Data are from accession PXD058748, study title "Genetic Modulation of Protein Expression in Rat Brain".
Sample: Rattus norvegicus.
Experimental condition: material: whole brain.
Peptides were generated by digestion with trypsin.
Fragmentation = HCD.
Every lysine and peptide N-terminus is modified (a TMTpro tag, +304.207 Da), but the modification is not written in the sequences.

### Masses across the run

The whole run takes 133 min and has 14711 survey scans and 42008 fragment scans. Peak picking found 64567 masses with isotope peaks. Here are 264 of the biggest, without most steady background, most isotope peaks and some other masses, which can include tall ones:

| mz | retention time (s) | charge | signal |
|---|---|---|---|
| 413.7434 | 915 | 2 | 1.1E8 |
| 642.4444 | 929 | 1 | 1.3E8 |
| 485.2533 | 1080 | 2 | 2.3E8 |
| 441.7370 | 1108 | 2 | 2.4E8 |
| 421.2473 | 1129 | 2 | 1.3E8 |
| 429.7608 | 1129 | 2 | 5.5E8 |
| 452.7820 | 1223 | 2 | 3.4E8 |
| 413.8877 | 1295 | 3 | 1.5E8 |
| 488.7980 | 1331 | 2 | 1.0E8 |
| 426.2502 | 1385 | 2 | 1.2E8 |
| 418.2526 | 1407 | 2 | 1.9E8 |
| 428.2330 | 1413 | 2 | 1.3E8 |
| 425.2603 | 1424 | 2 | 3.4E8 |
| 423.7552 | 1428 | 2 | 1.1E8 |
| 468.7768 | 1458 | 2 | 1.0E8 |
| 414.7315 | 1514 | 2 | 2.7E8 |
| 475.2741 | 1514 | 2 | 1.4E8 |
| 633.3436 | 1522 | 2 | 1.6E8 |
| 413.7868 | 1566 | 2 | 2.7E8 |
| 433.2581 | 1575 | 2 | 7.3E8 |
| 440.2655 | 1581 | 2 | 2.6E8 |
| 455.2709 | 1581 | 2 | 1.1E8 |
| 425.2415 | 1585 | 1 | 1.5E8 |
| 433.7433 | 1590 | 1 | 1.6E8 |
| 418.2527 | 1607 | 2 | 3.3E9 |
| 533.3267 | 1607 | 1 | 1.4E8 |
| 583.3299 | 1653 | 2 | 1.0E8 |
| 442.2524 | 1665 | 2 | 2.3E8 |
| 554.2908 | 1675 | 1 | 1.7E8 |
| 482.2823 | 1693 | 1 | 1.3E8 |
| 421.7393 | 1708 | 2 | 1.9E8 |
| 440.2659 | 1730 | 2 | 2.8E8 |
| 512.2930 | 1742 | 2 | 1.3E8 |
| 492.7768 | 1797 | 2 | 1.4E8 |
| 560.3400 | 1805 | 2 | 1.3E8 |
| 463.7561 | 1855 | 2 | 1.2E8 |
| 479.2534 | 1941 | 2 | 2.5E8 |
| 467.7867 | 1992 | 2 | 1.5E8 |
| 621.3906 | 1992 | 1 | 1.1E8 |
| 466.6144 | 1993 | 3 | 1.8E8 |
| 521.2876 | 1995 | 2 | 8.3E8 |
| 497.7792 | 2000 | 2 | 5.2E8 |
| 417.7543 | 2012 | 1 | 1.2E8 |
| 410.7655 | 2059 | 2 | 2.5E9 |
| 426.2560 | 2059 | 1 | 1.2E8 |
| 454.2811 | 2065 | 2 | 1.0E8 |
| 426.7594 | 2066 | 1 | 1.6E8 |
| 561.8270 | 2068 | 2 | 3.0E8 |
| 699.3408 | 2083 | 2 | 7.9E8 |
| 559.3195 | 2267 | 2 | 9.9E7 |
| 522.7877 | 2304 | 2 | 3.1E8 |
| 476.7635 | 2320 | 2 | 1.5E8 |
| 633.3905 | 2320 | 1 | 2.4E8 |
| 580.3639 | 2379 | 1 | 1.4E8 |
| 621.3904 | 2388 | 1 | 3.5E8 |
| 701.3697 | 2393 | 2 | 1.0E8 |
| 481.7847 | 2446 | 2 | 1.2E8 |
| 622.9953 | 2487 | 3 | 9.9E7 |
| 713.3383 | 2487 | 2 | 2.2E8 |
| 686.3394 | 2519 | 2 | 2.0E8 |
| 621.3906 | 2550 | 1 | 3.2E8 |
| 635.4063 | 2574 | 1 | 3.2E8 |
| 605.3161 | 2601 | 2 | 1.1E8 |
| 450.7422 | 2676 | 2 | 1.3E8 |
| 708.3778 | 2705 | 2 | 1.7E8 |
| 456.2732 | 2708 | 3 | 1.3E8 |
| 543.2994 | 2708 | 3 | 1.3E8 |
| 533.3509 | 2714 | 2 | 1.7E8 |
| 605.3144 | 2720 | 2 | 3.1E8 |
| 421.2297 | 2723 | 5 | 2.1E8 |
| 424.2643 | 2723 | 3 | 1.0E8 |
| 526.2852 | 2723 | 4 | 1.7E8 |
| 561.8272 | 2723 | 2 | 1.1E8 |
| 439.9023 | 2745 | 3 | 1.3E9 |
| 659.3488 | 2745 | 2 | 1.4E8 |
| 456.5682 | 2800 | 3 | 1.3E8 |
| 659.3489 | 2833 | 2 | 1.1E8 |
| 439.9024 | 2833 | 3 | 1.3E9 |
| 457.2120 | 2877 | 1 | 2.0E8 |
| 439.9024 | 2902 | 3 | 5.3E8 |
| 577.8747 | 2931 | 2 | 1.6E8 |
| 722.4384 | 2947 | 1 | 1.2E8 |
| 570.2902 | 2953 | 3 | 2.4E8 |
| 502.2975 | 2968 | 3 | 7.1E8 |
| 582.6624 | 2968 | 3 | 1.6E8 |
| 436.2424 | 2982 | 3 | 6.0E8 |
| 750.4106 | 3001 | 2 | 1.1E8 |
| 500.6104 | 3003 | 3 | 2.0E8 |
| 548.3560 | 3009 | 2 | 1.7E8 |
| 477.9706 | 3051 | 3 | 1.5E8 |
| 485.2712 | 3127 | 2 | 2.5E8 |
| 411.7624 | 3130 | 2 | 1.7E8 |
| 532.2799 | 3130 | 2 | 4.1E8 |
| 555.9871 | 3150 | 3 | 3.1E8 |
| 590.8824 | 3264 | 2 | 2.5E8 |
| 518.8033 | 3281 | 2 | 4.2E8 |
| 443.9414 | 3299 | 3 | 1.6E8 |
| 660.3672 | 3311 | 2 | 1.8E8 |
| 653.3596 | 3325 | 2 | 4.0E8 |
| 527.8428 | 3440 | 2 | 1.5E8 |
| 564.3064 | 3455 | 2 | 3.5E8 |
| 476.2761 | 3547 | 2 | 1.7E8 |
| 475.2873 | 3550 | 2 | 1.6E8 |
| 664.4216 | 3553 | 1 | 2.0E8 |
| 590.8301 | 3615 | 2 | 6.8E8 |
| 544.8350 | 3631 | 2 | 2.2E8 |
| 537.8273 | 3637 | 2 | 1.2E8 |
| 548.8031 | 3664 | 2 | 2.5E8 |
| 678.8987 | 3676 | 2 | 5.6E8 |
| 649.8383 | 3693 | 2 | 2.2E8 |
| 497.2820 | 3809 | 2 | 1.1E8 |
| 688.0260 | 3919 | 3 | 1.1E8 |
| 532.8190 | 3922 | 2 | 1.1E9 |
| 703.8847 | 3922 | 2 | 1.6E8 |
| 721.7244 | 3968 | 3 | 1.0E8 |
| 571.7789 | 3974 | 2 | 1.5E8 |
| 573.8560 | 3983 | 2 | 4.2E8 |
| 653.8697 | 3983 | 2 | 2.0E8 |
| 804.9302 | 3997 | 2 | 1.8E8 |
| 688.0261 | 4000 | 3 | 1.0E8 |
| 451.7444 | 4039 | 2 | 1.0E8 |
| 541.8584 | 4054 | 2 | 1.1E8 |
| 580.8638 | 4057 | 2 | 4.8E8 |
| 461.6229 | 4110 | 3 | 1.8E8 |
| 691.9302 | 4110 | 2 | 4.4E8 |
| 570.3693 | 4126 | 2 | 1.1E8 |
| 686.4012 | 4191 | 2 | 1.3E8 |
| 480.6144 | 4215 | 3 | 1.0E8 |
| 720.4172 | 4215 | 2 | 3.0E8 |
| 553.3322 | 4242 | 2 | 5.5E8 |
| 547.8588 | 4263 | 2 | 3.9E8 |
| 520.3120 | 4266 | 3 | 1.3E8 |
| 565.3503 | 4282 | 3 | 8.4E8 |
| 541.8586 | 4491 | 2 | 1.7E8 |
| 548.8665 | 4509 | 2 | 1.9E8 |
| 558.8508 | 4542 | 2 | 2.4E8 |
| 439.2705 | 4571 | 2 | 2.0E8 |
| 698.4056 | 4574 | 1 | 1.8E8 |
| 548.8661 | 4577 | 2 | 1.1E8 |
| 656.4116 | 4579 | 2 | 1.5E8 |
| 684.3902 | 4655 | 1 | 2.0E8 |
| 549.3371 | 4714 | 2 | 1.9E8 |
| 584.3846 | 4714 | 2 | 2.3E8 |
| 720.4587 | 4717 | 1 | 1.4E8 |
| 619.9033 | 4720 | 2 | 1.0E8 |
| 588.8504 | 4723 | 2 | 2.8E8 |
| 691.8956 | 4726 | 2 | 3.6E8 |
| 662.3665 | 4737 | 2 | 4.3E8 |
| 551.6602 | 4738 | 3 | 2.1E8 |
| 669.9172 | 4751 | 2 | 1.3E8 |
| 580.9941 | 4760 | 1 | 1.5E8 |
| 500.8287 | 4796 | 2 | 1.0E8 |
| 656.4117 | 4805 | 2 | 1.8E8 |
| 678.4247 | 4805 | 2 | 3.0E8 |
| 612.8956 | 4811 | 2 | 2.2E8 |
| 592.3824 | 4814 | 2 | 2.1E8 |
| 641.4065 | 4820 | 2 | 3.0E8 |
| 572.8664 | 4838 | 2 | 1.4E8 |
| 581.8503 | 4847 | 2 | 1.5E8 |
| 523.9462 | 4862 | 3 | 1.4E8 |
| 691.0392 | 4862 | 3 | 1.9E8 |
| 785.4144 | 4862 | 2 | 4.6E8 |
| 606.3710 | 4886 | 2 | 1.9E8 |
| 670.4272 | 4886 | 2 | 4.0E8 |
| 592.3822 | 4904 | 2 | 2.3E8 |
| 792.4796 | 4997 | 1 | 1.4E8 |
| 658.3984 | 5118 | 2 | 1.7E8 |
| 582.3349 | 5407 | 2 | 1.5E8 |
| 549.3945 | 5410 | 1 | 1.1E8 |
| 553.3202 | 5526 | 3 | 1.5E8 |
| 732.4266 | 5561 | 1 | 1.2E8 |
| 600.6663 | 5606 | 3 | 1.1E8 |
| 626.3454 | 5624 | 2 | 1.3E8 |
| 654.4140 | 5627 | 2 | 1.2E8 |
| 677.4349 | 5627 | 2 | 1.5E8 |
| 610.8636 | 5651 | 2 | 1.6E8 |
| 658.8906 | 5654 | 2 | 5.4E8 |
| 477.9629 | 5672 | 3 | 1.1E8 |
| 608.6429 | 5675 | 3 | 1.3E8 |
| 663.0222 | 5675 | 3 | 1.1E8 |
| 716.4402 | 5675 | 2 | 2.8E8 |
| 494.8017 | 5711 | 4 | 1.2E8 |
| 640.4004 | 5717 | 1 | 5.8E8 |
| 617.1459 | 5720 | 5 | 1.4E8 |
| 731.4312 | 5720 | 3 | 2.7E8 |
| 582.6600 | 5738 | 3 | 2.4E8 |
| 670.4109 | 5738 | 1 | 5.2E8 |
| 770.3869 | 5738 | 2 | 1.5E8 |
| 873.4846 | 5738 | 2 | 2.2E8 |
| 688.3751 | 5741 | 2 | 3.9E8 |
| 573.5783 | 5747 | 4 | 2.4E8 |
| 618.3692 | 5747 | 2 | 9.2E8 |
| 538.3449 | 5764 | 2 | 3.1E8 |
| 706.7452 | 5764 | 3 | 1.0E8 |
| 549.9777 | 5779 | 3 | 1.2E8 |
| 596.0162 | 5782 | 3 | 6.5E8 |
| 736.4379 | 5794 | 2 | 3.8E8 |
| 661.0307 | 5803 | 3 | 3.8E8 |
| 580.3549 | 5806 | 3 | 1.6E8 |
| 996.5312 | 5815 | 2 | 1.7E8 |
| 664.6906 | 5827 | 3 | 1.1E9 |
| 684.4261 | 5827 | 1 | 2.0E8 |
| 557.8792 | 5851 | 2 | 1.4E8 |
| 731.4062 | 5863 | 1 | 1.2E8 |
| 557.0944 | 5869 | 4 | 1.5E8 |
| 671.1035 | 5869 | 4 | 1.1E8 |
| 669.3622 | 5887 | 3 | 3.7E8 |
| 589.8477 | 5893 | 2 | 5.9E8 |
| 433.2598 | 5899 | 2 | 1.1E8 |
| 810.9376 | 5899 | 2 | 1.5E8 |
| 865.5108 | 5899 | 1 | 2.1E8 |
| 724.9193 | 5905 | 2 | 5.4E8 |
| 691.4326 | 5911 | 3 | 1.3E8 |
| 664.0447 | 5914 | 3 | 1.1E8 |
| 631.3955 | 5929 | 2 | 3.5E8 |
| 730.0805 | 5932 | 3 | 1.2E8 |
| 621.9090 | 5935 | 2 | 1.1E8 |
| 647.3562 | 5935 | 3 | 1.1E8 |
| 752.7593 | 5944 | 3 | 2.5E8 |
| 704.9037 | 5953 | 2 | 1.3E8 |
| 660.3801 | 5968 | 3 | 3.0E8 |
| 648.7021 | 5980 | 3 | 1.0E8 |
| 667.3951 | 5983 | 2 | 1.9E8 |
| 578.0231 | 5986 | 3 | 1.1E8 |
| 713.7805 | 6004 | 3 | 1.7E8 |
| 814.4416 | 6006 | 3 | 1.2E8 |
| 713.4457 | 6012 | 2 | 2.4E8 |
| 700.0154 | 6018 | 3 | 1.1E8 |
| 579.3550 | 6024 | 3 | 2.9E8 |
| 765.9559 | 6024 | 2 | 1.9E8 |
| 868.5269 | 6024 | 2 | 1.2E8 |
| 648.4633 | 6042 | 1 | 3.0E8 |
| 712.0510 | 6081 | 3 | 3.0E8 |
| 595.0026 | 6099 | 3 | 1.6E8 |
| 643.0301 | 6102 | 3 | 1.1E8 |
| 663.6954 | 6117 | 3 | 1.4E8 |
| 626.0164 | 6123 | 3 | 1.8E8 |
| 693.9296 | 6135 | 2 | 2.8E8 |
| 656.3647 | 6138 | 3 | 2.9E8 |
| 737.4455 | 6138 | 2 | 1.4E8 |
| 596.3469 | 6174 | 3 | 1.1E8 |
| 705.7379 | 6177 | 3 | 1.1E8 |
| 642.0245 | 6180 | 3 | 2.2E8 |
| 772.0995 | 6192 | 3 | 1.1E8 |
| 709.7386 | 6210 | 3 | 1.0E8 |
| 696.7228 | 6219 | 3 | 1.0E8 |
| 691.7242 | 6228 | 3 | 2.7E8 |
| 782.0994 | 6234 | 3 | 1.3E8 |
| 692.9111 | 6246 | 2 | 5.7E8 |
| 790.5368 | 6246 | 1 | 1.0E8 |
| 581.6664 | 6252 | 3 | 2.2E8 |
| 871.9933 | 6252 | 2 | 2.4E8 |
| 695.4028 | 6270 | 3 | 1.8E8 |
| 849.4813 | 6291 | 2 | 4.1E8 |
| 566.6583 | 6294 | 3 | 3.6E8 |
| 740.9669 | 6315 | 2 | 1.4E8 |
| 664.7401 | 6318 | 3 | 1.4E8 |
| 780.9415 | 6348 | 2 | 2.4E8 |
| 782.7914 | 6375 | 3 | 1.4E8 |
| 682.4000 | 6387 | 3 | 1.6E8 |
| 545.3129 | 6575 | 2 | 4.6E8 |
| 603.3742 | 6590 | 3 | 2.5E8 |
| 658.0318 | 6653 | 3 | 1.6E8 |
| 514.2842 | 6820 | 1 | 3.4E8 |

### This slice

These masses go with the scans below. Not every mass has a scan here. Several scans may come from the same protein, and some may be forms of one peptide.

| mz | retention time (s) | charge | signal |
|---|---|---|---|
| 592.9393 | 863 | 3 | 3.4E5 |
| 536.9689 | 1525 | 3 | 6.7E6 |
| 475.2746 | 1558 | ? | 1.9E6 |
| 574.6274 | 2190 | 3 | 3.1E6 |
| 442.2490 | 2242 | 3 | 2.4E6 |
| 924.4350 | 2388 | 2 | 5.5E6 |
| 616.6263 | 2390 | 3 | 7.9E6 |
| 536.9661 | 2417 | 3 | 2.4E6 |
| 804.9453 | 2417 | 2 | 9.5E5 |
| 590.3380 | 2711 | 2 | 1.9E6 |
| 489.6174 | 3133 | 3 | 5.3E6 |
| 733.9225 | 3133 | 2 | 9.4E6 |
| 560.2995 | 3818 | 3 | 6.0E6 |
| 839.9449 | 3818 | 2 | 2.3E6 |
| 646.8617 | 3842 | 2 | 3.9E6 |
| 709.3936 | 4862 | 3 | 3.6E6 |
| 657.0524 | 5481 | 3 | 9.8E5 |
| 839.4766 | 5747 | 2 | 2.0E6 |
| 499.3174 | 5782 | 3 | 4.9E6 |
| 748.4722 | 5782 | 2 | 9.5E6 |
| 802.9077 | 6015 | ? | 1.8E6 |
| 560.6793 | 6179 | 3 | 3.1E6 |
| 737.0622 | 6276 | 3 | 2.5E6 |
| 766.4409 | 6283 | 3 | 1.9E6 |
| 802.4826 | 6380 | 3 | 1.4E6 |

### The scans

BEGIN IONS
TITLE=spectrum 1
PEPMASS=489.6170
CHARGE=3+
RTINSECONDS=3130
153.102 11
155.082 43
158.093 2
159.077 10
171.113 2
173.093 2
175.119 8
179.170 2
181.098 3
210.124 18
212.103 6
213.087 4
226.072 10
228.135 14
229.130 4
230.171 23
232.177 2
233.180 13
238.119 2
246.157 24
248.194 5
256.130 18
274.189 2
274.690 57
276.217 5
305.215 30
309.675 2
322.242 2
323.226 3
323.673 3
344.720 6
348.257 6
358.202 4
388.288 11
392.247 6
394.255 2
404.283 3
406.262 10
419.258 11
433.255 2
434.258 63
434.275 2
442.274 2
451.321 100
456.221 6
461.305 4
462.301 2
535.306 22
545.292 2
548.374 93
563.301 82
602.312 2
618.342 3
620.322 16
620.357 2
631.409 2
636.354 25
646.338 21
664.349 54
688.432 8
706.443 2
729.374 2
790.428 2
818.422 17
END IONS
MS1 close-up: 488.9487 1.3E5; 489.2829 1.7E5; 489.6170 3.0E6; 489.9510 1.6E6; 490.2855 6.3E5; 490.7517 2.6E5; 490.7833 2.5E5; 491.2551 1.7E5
Explained peaks: y1 451.321; y2 548.374; b2 563.301; b1 434.258; y2 2+ 274.690; b3 664.349; internal PG 155.082; cleaved tag 305.215; a3 636.354; a2 535.306; b3-H2O 646.338; internal TPG 256.130; b5 818.422; a1 406.262; internal GT 159.077; y4-H2O 688.432; y4-H2O 2+ 344.720; internal TPG-H2O 238.119; y3-H2O 631.409; y4 706.443; b2-H2O 545.292; a5 790.428
Call: EETPGTPK (0.99)
From: Translocation protein SEC62 (Sec62, Q7TP42)

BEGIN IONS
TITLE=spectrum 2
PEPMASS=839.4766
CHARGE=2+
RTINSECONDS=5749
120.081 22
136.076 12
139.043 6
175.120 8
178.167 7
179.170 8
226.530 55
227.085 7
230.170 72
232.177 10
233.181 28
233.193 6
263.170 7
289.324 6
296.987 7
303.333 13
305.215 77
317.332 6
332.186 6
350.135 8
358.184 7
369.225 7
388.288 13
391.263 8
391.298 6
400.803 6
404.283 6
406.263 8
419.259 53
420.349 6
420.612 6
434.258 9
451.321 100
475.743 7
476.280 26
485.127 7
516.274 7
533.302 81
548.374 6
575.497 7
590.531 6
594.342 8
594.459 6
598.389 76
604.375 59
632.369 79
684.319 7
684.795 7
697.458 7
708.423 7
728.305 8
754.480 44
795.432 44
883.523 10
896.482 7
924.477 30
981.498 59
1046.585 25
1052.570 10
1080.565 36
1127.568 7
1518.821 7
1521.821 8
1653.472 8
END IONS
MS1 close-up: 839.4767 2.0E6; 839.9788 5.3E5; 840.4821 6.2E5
Explained peaks: y1 451.321; b3 533.302; b4 632.369; cleaved tag 305.215; y2 598.389; a4 604.375; b7 981.498; b1 419.259; b5 795.432; y4 754.480; b8 1080.565; b6 924.477; b2 476.280; y6 1046.585; imm(F) 120.081; imm(Y) 136.076; y5 883.523; a8 1052.570; internal YEG 350.135; a1 391.263; y3 697.458; b3-NH3 516.274; a6 896.482
Call: NGGVYEGVFK (0.99)
From: a variant or close relative of Ataxin 2-like (Atxn2l, A0A0G2JYE0)

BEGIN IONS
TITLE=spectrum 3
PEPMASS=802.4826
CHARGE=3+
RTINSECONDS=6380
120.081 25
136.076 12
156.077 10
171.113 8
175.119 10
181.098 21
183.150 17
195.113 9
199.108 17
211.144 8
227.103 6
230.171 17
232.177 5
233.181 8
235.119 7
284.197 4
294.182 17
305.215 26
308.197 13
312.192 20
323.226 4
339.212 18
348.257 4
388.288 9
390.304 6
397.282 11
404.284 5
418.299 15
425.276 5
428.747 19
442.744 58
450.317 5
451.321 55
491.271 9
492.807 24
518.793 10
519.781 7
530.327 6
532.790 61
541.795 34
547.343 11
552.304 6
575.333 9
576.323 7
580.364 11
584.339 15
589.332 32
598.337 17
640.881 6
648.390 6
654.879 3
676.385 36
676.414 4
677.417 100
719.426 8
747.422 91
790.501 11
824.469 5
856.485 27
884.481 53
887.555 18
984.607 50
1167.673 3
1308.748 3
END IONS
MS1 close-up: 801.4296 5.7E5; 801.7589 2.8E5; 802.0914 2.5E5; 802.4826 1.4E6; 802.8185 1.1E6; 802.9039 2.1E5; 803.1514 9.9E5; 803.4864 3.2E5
Explained peaks: y3 677.417; b4 747.422; b7-H2O 2+ 532.790; b5 2+ 442.744; y1 451.321; b5 884.481; y6 984.607; b3 676.385; b7 2+ 541.795; b8-H2O 2+ 589.332; a5 856.485; cleaved tag 305.215; y6 2+ 492.807; internal PT-H2O 181.098; internal PTL 312.192; y3 2+ 339.212; y5 887.555; internal IP-CO 183.150; internal PT 199.108; b8 2+ 598.337; internal PTL-H2O 294.182; b1 418.299; internal IPP 308.197; y4 790.501; b2 547.343; y2 580.364; internal PP 195.113; b6 2+ 491.271; internal PT-CO 171.113; a4 719.426; internal IP 211.144; internal HP 235.119; a1 390.304; a3 648.390; internal PE 227.103; internal PTLI 425.276; b9 1308.748; b9 2+ 654.879
Call: LEEAHPTLIIPPLPEK (0.99)
From: Sorting nexin 7 (Snx7, F7EXP7)

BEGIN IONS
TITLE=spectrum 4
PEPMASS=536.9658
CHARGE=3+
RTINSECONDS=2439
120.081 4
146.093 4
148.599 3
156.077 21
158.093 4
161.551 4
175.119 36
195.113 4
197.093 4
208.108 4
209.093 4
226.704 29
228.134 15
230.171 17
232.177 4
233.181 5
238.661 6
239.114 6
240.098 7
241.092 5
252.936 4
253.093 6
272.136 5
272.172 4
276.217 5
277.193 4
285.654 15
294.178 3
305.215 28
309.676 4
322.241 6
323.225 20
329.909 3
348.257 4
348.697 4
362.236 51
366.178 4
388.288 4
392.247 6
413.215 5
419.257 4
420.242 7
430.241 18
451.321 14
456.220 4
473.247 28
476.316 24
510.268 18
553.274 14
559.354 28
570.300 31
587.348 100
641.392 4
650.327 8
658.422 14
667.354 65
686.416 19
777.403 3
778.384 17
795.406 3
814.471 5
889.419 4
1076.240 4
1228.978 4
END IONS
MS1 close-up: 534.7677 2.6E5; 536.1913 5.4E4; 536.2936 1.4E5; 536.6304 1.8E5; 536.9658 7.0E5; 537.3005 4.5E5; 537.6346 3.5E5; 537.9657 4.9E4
Explained peaks: b3 587.348; y6 667.354; b1 362.236; y1 175.119; y5 570.300; y4 473.247; a3 559.354; cleaved tag 305.215; b4 686.416; y7-NH3 778.384; y5 2+ 285.654; internal QV 228.134; y5-NH3 553.274; a4 658.422; y6-NH3 650.327; y2-NH3 272.136; b5 814.471; internal PP 195.113; y1-NH3 158.093; y4-NH3 456.220; y7-H2O 777.403; y7 795.406
Call: GPQVQQPPPSNR (0.99)
From: Protein transport protein SEC23 (Sec23a, F7F6X6)

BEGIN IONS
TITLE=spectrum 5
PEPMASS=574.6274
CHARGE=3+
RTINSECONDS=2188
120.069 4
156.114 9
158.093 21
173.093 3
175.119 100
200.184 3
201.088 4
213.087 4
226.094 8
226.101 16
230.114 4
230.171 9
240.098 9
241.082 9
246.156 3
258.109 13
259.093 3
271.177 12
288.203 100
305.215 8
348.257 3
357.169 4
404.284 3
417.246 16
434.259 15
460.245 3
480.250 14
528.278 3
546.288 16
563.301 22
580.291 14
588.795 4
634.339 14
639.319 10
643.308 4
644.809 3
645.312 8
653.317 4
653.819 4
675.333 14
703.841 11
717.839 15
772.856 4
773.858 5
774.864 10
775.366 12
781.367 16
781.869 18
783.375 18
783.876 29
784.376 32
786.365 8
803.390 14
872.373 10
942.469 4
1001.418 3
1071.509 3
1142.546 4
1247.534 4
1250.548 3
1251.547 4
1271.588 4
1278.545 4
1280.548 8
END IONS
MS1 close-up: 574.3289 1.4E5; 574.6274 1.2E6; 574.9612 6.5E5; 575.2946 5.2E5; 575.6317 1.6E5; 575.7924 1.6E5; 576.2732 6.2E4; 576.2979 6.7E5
Explained peaks: y1 175.119; y2 288.203; b2 563.301; y1-NH3 158.093; y3 417.246; y4 546.288; b9 2+ 717.839; b1 434.259; y9 2+ 580.291; y7 2+ 480.250; y6 803.390; b3 634.339; y5 675.333; internal QE 258.109; y2-NH3 271.177; internal QE-H2O 240.098; internal EE-H2O 241.082; y6-NH3 786.365; cleaved tag 305.215; y9-NH3 1142.546; b8 2+ M+1 653.819; y7-NH3 942.469; y10-NH3 1271.588; internal EA 201.088; internal QE-CO 230.114; b7 2+ 588.795; b8 2+ 653.317; internal EE 259.093; y8-NH3 1071.509; y10 2+ 644.809; b5 2+ 460.245; y4-H2O 528.278; internal EA-CO 173.093
Call: EEAERQEEELR (0.99)
From: Capping protein inhibiting regulator of actin dynamics (Cracd, A0ABK0LCY4)

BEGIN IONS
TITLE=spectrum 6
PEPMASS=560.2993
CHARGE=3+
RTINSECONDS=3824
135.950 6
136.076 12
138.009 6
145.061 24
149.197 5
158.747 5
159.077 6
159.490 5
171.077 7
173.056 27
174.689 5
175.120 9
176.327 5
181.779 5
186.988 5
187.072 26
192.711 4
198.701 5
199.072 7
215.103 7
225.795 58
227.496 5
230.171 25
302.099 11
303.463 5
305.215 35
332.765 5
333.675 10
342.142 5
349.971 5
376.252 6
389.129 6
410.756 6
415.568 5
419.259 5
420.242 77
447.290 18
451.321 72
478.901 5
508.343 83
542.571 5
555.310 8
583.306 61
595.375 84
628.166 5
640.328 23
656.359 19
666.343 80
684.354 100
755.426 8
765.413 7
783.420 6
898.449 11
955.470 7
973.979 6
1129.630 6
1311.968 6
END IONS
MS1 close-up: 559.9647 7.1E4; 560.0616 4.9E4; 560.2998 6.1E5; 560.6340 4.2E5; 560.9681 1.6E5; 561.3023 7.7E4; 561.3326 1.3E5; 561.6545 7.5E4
Explained peaks: b3 684.354; y3 595.375; y2 508.343; b3-H2O 666.343; b1 420.242; y1 451.321; b2 583.306; cleaved tag 305.215; internal DG 173.056; internal GE 187.072; internal SG 145.061; a3 656.359; imm(Y) 136.076; internal DGE 302.099; b5 898.449; a2 555.310; a4 755.426; b4-H2O 765.413; b6 955.470; internal VD 215.103; internal DGES 389.129; internal GE-CO 159.077; b4 783.420
Call: DYTVDGESGK (0.99)
From: Signal recognition particle subunit SRP68 (Srp68, A0A8I6G2B2)

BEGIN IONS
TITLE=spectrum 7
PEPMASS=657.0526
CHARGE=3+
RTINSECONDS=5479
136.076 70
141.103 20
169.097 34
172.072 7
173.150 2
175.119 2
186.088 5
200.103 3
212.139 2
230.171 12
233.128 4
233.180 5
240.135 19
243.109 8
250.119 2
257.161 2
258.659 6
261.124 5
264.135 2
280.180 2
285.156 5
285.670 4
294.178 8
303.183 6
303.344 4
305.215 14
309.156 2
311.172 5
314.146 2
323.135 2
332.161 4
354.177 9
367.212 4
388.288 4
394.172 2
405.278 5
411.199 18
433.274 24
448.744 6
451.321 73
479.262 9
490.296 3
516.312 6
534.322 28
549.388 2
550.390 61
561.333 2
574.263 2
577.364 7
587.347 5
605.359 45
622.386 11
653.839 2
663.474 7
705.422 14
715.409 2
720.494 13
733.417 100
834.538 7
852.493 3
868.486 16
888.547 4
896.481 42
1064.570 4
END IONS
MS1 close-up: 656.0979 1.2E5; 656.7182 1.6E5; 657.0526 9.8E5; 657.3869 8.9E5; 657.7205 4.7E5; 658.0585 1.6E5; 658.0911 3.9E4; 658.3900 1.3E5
Explained peaks: b4 733.417; y1 451.321; imm(Y) 136.076; y2 550.390; b3 605.359; b5 896.481; internal PA 169.097; b2 534.322; b1 433.274; internal PA-CO 141.103; internal PAA 240.135; internal PAANG 411.199; a5 868.486; cleaved tag 305.215; a4 705.422; y4 720.494; internal PAAN 354.177; internal ANG 243.109; y3 663.474; a3 577.364; y5 834.538; internal NG 172.072; b2-H2O 516.312; b3-H2O 587.347; a1 405.278; internal YP 261.124; internal AN 186.088; internal NGL 285.156; internal YPA 332.161; y6-NH3 888.547; b7 1064.570; internal YP-CO 233.128; internal AQ 200.103; internal AANG 314.146; b4-H2O 715.409
Call: QTAQYPAANGLVK (0.99)
From: Complement C1q subcomponent subunit C (C1qc, P31722)

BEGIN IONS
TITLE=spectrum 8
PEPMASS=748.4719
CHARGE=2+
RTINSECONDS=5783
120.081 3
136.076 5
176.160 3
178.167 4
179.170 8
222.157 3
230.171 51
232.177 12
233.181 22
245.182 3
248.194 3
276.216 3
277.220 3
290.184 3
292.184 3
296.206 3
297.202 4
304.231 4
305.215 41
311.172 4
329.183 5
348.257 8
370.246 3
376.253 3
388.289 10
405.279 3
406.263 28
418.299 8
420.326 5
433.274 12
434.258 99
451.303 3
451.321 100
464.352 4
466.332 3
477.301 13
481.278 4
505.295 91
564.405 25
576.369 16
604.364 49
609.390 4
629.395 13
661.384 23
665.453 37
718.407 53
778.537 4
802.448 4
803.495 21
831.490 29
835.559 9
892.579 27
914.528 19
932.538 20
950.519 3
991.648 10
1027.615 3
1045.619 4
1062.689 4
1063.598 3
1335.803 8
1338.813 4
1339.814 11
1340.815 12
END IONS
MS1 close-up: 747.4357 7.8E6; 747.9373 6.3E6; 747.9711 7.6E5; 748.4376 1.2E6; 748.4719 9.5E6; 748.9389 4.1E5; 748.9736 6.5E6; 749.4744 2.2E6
Explained peaks: y1 451.321; b1 434.258; b2 505.295; b5 718.407; b3 604.364; cleaved tag 305.215; y3 665.453; b6 831.490; a1 406.263; y6 892.579; y2 564.405; b4 661.384; a6 803.495; b7 932.538; b7-H2O 914.528; a3 576.369; a2 477.301; y7 991.648; y5 835.559; internal GGIT 329.183; y4 778.537; y8 1062.689; b8 1045.619; b8-H2O 1027.615
Call: EAVGGITIK (0.99)
From: Metabotropic glutamate receptor 5 (Grm5, P31424)

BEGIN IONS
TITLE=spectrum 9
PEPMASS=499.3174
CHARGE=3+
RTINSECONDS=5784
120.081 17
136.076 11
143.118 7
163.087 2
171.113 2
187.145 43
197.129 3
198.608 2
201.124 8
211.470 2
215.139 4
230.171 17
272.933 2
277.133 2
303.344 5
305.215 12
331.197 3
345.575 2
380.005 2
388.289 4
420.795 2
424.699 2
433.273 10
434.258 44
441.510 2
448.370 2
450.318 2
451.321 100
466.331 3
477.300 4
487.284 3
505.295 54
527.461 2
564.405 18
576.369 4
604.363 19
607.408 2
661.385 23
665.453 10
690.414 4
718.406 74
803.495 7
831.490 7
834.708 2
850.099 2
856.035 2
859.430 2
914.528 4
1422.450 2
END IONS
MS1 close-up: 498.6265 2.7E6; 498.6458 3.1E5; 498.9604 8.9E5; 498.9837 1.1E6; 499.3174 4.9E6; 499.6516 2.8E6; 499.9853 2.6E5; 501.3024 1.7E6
Same neutral mass as scan 8, in a different charge state and at about the same time. The peaks in common include scan 8's b2, b3, b4, b5, b6, y1, y2 and y3.
Explained peaks: y1 451.321; b5 718.406; b2 505.295; b1 434.258; internal IT-CO 187.145; b4 661.385; b3 604.363; y2 564.405; cleaved tag 305.215; y3 665.453; b6 831.490; a6 803.495; internal AV-CO 143.118; a2 477.300; a5 690.414; a3 576.369; internal IT 215.139; b7-H2O 914.528; internal IT-H2O 197.129; b2-H2O 487.284; internal AV 171.113
Call: EAVGGITIK (0.99)
From: Metabotropic glutamate receptor 5 (Grm5, P31424)

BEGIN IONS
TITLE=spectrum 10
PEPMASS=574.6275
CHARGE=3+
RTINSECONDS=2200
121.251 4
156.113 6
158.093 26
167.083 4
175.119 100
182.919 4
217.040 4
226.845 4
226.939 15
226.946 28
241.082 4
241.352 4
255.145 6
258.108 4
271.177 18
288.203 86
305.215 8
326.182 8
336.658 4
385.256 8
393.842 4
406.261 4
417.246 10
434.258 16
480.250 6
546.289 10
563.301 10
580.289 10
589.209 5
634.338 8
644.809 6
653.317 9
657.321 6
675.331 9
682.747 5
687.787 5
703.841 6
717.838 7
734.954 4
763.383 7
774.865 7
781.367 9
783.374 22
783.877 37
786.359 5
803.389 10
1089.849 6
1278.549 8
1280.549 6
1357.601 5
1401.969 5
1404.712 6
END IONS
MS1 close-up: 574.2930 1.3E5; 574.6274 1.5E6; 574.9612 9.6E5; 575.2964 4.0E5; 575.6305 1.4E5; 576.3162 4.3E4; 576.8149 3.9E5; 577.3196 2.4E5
The same precursor as scan 5 and at about the same time. Recurring here: that scan's y2, y3, y4, y5, y6, y7 2+, y9 2+ and y10 2+.
Explained peaks: y1 175.119; y2 288.203; y1-NH3 158.093; y2-NH3 271.177; b1 434.258; y6 803.389; y4 546.289; y9 2+ 580.289; b2 563.301; y3 417.246; b8 2+ 653.317; y5 675.331; cleaved tag 305.215; b3 634.338; b9 2+ 717.838; b4 763.383; y10 2+ 644.809; y7 2+ 480.250; y5-H2O 657.321; y6-NH3 786.359; internal QE 258.108; a1 406.261
Call: EEAERQEEELR (0.99)
From: Capping protein inhibiting regulator of actin dynamics (Cracd, A0ABK0LCY4)

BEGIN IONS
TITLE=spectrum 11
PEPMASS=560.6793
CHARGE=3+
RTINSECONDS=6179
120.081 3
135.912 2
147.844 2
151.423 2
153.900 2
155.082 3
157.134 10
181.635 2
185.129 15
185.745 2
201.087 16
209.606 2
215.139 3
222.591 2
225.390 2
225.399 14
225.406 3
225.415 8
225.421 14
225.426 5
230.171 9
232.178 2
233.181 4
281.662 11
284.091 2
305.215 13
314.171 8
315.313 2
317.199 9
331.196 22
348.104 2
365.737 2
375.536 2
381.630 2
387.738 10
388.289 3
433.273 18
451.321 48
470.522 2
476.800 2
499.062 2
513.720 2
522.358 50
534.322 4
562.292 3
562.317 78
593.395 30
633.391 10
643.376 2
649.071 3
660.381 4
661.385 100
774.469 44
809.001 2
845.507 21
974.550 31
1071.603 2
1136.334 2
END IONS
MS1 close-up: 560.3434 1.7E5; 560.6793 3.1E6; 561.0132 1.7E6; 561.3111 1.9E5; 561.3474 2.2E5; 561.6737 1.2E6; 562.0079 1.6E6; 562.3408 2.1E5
Explained peaks: b3 661.385; b2 562.317; y2 522.358; y1 451.321; b4 774.469; b6 974.550; y3 593.395; b5 845.507; b1 433.273; internal AE 201.087; internal LA 185.129; cleaved tag 305.215; internal LA-CO 157.134; a3 633.391; internal LAE 314.171; a2 534.322; b3-H2O 643.376
Call: QEVLAELAAK (0.99)
From: Alanine aminotransferase 1 (Gpt, P25409)

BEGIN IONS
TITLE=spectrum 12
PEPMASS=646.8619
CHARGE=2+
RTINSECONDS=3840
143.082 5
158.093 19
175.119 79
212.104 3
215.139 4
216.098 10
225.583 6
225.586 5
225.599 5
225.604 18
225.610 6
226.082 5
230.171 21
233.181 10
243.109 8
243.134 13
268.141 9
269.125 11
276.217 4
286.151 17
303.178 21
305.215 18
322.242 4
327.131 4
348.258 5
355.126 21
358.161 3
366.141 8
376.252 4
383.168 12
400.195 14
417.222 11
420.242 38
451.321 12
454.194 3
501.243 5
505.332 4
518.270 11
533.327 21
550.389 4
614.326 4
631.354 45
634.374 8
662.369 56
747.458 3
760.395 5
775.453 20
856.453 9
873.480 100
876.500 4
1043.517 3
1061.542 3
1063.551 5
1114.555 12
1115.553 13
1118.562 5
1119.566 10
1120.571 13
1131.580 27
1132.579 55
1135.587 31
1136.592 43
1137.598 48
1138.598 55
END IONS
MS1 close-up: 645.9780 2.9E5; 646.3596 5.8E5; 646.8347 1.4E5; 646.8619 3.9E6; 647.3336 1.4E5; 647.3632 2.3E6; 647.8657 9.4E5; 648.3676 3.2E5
Explained peaks: y7 873.480; y1 175.119; b3 662.369; y5 631.354; b1 420.242; y2 303.178; b2 533.327; b4 775.453; y1-NH3 158.093; cleaved tag 305.215; y2-NH3 286.151; y3-NH3 400.195; internal LE 243.134; y3 417.222; y4 518.270; internal TN 216.098; y7-NH3 856.453; internal NQ 243.109; a3 634.374; y4-NH3 501.243; y6 760.395; a2 505.332; b5 876.500; internal LT 215.139; y5-NH3 614.326; a4 747.458
Call: DLELTNQR (0.99)
From: Similar to paraneoplastic antigen (Predicted) (Cdr2l, A6HKM0)

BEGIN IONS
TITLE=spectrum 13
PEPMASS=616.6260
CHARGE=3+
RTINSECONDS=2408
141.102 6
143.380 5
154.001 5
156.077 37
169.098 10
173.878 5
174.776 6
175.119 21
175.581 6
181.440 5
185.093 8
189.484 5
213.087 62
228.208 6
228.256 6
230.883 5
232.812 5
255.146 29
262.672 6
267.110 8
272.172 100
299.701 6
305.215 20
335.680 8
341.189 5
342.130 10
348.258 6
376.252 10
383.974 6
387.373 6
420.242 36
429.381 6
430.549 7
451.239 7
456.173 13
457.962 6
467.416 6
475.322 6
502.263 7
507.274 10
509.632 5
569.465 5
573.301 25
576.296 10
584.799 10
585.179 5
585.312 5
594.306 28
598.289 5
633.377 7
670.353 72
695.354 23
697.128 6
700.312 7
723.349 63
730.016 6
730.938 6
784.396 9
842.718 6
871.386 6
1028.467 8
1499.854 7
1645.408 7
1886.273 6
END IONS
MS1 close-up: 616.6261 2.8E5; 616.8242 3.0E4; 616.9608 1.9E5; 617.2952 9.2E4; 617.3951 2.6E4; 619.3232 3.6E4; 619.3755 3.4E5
Explained peaks: y2 272.172; y6 670.353; b4 723.349; internal PD 213.087; b1 420.242; y2-NH3 255.146; b3 594.306; y5 573.301; a4 695.354; y1 175.119; cleaved tag 305.215; internal PDEN 456.173; b2 507.274; internal PA 169.098; b3-H2O 576.296; internal EPD 342.130; y7 784.396; y6 2+ 335.680; internal PD-CO 185.093; y9 1028.467; y4 502.263; internal PA-CO 141.102
Call: DSSEPDENPATEPR (0.99)
From: Hepatic and glial cell adhesion molecule (Hepacam, A0A8I6B3X3)

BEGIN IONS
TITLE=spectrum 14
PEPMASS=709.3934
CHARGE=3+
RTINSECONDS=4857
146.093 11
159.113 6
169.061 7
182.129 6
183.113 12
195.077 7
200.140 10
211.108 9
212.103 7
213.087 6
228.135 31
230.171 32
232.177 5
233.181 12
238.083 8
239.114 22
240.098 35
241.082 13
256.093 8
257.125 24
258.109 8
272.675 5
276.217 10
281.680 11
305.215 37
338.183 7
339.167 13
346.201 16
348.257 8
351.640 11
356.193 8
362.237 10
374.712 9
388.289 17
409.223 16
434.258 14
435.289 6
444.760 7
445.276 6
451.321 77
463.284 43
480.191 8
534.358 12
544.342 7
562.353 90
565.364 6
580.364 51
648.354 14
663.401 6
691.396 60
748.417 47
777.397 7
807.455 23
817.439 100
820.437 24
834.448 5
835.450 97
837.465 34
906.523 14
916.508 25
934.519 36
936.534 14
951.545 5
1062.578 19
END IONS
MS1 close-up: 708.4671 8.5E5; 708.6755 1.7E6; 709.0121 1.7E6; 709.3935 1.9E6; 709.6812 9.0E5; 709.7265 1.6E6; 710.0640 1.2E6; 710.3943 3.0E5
Explained peaks: b6-H2O 817.439; b6 835.450; b3 562.353; y1 451.321; b4 691.396; y2 580.364; b5 748.417; b2 463.284; cleaved tag 305.215; b7 934.519; internal QE-H2O 240.098; y4 837.465; internal VQ 228.135; b7-H2O 916.508; internal QQ 257.125; y4-NH3 820.437; a6 807.455; b8 1062.578; y3-H2O 2+ 346.201; a7 906.523; y5 936.534; a3 534.358; y2-H2O 2+ 281.680; b1 362.237; internal VQ-CO 200.140; internal QE 258.109; internal VQQ 356.193; b3-H2O 544.342; a4 663.401; b2-H2O 445.276; a2 435.289
Call: GTVEGSVQQVQEEK (0.99)
From: PHD finger protein 24 (Phf24, A0A8I6GMB9)

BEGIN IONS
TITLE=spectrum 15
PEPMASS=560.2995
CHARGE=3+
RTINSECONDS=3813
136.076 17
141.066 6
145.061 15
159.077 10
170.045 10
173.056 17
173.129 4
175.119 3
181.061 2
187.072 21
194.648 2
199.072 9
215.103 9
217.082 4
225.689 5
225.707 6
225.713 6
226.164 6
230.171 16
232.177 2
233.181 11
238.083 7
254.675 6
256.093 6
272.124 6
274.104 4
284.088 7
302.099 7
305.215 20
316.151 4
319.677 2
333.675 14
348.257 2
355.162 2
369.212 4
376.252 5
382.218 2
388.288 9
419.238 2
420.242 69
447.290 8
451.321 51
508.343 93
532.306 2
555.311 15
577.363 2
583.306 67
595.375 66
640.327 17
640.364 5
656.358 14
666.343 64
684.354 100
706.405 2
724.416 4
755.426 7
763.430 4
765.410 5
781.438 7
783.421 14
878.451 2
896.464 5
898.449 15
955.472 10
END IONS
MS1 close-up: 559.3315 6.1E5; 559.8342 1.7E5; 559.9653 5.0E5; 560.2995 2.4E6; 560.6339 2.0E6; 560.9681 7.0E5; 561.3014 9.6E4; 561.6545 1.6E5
The same precursor as scan 6 and at about the same time. Shared peaks include that scan's b2, b3, b4, b5, b6, y1, y2 and y3.
Explained peaks: b3 684.354; y2 508.343; b1 420.242; b2 583.306; y3 595.375; b3-H2O 666.343; y1 451.321; internal GE 187.072; cleaved tag 305.215; imm(Y) 136.076; internal DG 173.056; a2 555.311; internal SG 145.061; b5 898.449; a3 656.358; b4 783.421; internal GE-CO 159.077; b6 955.472; internal VD 215.103; internal ES-H2O 199.072; internal DGE 302.099; a4 755.426; y5 781.438; internal DGE-H2O 284.088; internal VDG 272.124; y1 2+ 226.164; y2 2+ 254.675; internal GES-H2O 256.093; y6 896.464; b4-H2O 765.410; internal TVD 316.151; y4 724.416; internal GES 274.104; internal ES 217.082; y5-H2O 763.430; y3-H2O 577.363; y5-H2O 2+ 382.218; y4-H2O 706.405; y6-H2O 878.451
Call: DYTVDGESGK (0.99)
From: Signal recognition particle subunit SRP68 (Srp68, A0A8I6G2B2)

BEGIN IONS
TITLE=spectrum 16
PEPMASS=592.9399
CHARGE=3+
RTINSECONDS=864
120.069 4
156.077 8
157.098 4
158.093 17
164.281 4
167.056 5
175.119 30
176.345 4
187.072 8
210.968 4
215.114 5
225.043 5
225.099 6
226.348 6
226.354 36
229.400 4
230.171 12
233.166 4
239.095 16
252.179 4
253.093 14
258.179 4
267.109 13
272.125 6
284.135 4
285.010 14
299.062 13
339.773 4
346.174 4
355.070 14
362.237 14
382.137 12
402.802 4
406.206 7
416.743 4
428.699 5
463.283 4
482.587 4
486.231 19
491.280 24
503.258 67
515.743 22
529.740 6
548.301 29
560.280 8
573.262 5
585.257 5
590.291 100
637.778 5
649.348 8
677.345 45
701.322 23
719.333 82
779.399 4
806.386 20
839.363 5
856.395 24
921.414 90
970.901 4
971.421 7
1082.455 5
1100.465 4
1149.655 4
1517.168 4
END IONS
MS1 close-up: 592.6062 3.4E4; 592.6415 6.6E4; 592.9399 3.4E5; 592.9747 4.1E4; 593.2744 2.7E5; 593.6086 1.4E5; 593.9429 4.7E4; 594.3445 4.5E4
Explained peaks: y6 590.291; b6 921.414; y7 719.333; y5 503.258; b4 677.345; y1 175.119; b3 548.301; y8 856.395; b2 491.280; y7-H2O 701.322; b5 806.386; y5-NH3 486.231; y1-NH3 158.093; b1 362.237; internal DH 253.093; internal HE 267.109; internal EDH 382.137; internal EG 187.072; a4 649.348; y4 406.206; y9 971.421; internal SPS 272.125; b7 2+ 529.740; internal DH-CO 225.099; b9 2+ 637.778; y8-NH3 839.363; y8 2+ 428.699; b8-H2O 2+ 585.257; y6-NH3 573.262; y2-NH3 215.114; y10-H2O 1082.455; y10 1100.465; a2 463.283
Call: GEGEEDHESPSSGR (0.99)
From: E3 ubiquitin-protein ligase RNF146 (Rnf146, Q5XIK5)

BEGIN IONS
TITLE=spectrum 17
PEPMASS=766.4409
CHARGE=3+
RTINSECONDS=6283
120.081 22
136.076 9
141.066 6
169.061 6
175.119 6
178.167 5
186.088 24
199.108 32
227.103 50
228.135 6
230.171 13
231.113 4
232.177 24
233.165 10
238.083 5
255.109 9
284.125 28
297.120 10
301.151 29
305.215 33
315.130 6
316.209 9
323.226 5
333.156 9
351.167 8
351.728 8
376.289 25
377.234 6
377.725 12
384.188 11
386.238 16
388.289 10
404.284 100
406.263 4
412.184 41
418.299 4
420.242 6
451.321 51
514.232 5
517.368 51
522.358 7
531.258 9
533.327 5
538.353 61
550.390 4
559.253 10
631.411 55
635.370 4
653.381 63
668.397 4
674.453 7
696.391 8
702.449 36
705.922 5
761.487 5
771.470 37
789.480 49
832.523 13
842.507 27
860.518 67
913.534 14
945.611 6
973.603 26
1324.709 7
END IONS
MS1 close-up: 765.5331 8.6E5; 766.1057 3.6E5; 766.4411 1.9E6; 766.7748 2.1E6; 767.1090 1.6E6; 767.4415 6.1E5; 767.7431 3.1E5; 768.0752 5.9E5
Explained peaks: b1 404.284; b6 860.518; y3 653.381; y2 538.353; b3 631.411; y1 451.321; b2 517.368; internal PE 227.103; b5 789.480; internal PEGQ 412.184; b5-H2O 771.470; b4 702.449; cleaved tag 305.215; internal PE-CO 199.108; internal PEG 284.125; b6-H2O 842.507; b7 973.603; a1 376.289; internal NA 186.088; imm(F) 120.081; y5 913.534; a6 832.523; internal PEGQF 559.253; internal EGQ-H2O 297.120; internal GQF 333.156; y9 1324.709; a4 674.453; a7 945.611; internal LN 228.135; internal EGQ 315.130; a5 761.487; y3-H2O 635.370
Call: VLNASAIPEGQFIDSK (0.99)
From: Myosin-3 (Myh3, P12847) (or a close relative)

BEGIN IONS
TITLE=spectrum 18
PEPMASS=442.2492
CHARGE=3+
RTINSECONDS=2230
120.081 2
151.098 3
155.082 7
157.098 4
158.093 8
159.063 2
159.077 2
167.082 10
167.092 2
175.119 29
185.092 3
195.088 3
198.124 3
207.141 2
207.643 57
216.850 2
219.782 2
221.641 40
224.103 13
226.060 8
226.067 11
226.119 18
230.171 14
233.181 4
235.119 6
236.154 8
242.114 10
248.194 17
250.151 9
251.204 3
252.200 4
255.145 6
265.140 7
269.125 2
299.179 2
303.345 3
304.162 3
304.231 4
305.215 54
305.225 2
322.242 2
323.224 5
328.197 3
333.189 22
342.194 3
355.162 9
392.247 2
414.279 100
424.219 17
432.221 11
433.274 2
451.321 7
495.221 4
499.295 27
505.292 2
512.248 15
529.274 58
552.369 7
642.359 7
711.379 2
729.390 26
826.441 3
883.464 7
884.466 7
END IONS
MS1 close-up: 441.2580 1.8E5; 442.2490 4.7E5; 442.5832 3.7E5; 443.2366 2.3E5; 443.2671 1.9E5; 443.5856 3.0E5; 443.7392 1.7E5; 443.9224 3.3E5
Explained peaks: a1 414.279; y4 529.274; cleaved tag 305.215; b1 2+ 221.641; y1 175.119; b2 499.295; y6 729.390; b4-H2O 2+ 333.189; internal PQ 226.119; y4-NH3 512.248; internal GPS-H2O 224.103; y3 432.221; internal GPS 242.114; internal PS-H2O 167.082; internal PQE 355.162; b2 2+ 250.151; y1-NH3 158.093; y5 642.359; y8 M+1 884.466; internal GP 155.082; y4 2+ 265.140; y8 883.464; internal PS-CO 157.098; b4 2+ 342.194; y7 826.441; y2 304.162; internal PS 185.092; internal PQ-CO 198.124; y6-H2O 711.379
Call: HGPSLPQER (0.99)
From: Capping protein inhibiting regulator of actin dynamics (Cracd, A0ABK0LCY4)

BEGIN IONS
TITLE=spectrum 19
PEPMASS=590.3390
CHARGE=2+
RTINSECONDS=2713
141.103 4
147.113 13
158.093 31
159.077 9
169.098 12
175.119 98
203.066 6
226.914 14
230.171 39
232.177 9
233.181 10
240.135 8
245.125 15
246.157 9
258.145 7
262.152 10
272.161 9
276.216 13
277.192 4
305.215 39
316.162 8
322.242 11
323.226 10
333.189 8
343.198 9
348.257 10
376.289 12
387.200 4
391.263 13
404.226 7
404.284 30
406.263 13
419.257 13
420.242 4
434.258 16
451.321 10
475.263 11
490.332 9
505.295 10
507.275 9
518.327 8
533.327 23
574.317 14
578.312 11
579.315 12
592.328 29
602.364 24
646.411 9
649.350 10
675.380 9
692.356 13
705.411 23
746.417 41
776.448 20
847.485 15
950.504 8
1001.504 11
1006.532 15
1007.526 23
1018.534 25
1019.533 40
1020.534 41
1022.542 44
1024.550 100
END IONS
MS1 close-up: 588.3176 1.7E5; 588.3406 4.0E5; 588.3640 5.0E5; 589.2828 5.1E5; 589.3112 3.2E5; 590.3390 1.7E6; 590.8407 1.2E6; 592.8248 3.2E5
Explained peaks: y1 175.119; y8 746.417; cleaved tag 305.215; y1-NH3 158.093; b3 592.328; b4 705.411; b5 776.448; b1 434.258; y2-NH3 245.125; b6 847.485; b3-H2O 574.317; a1 406.263; y5 475.263; y2 262.152; b2 505.295; internal ASLA 343.198; y7 675.380; internal ASL 272.161; y3-NH3 316.162; y3 333.189; y4 404.226; y4-NH3 387.200
Call: EASLAAASR (0.99)
From: RCR-type E3 ubiquitin transferase (Mycbp2, A0A8I6A2N3)

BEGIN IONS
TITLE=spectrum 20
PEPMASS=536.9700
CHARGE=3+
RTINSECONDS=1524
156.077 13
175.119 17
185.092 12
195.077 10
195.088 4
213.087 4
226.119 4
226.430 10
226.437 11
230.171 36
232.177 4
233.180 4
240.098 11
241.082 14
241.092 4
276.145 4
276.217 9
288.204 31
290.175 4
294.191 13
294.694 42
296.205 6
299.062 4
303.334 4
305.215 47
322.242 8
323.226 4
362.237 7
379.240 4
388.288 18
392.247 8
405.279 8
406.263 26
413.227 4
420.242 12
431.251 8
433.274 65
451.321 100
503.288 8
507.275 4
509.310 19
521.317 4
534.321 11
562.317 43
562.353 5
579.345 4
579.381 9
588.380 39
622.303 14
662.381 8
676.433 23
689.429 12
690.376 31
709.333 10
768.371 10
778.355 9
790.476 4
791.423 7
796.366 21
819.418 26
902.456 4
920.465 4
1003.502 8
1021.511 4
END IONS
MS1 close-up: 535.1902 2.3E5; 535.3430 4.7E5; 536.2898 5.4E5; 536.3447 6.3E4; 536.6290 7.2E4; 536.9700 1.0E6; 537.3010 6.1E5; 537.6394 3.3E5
Explained peaks: y1 451.321; b1 433.274; cleaved tag 305.215; b2 562.317; y2 2+ 294.694; y2 588.380; b3 690.376; b4 819.418; y3 689.429; a2 534.321; a1 405.279; a3 662.381; b6-H2O 1003.502; a4 791.423; b5-H2O 902.456; b5 920.465; y4 790.476; b6 1021.511
Call: QEQETTHK (0.99)
From: Cullin-1 (Cul1, A0A8I5Y0H0)

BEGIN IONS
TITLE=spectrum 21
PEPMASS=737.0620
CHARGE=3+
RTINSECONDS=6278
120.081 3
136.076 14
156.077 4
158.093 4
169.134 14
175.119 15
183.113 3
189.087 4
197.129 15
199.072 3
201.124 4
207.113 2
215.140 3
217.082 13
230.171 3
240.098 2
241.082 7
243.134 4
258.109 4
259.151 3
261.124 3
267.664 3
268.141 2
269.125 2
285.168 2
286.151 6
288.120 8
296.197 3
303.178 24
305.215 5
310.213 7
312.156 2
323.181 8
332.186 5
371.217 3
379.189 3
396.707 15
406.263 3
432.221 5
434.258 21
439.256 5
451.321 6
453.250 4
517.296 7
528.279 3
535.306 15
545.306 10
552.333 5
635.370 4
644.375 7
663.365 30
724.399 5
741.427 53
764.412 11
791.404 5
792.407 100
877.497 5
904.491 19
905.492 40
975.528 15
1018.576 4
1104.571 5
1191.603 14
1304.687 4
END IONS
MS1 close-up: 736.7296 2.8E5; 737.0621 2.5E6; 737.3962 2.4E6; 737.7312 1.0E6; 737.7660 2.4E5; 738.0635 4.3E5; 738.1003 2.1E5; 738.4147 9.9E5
Explained peaks: b4 792.407; y6 741.427; b5 905.492; b3 663.365; y2 303.178; b1 434.258; y7 904.491; y1 175.119; y8 975.528; b2 535.306; internal PV 197.129; imm(Y) 136.076; y10 1191.603; internal PV-CO 169.134; internal SE 217.082; a4 764.412; y4 545.306; internal SEA 288.120; b2-H2O 517.296; y5 644.375; internal PVL 310.213; y2-NH3 286.151; y6-NH3 724.399; internal PVLE 439.256; a5 877.497; cleaved tag 305.215; y9 1104.571; y3 432.221; internal QE 258.109; b6 1018.576; y1-NH3 158.093; y11 1304.687; internal EL 243.134; a3 635.370; internal SE-CO 189.087; internal LS 201.124; internal SE-H2O 199.072; y6 2+ 371.217; a1 406.263; y4-NH3 528.279; internal EL-CO 215.140; internal YP 261.124; internal LS-H2O 183.113; internal QE-H2O 240.098; y2-H2O 285.168
Call: ETQELLSEAYPVLEQR (0.99)
From: Vezatin (Vezt, Q5XI52)

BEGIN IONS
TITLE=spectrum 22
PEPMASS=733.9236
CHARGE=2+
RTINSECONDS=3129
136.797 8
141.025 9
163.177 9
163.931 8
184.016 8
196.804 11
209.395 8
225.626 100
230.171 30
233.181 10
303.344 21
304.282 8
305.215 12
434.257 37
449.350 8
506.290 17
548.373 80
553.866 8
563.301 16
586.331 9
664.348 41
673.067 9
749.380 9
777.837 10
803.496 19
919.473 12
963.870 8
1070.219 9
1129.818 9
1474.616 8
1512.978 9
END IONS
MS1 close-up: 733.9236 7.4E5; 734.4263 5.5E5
The same neutral mass as scan 1, at another charge and at about the same time. Recurring here: that scan's b1, b2, b3 and y2.
Explained peaks: y2 548.373; b3 664.348; b1 434.257; y5 803.496; b2 563.301; cleaved tag 305.215; b6 919.473
Call: EETPGTPK (0.90)
From: Translocation protein SEC62 (Sec62, Q7TP42)

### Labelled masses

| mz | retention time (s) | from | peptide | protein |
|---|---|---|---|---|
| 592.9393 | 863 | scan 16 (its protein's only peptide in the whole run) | GEGEEDHESPSSGR | Rnf146 (rests on one peptide) |
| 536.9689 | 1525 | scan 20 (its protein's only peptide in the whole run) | QEQETTHK | Cul1 (rests on one peptide) |
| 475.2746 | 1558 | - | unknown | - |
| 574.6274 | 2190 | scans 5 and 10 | EEAERQEEELR | Cracd |
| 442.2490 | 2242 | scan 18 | HGPSLPQER | Cracd |
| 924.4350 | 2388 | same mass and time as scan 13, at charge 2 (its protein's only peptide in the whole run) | DSSEPDENPATEPR | Hepacam (rests on one peptide) |
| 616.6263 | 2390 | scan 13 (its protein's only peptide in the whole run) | DSSEPDENPATEPR | Hepacam (rests on one peptide) |
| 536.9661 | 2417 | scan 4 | GPQVQQPPPSNR | Sec23a |
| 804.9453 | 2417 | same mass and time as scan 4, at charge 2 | GPQVQQPPPSNR | Sec23a |
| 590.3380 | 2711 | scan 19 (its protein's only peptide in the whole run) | EASLAAASR | Mycbp2 (rests on one peptide) |
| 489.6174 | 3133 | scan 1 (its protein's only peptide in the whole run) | EETPGTPK | Sec62 (rests on one peptide) |
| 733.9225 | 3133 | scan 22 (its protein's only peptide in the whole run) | EETPGTPK | Sec62 (rests on one peptide) |
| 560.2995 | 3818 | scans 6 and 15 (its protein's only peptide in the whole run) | DYTVDGESGK | Srp68 (rests on one peptide) |
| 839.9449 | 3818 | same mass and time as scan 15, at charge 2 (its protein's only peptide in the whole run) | DYTVDGESGK | Srp68 (rests on one peptide) |
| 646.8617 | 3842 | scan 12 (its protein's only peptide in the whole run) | DLELTNQR | Cdr2l (rests on one peptide) |
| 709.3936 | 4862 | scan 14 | GTVEGSVQQVQEEK | Phf24 |
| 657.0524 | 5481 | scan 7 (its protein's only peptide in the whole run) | QTAQYPAANGLVK | C1qc (rests on one peptide) |
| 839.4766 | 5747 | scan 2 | NGGVYEGVFK | a variant or close relative of Atxn2l |
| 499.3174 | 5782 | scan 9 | EAVGGITIK | Grm5 |
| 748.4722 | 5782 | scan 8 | EAVGGITIK | Grm5 |
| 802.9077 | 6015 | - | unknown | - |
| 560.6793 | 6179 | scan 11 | QEVLAELAAK | Gpt |
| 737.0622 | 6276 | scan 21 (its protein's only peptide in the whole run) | ETQELLSEAYPVLEQR | Vezt (rests on one peptide) |
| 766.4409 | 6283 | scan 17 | VLNASAIPEGQFIDSK | Myh3 (or a close relative) |
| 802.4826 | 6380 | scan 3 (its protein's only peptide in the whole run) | LEEAHPTLIIPPLPEK | Snx7 (rests on one peptide) |

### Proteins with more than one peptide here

- Scans 5, 10 and 18: 2 peptides of Capping protein inhibiting regulator of actin dynamics (Cracd, A0ABK0LCY4). These scans cover residues 347-357 and 1003-1011 of its 1336 residues.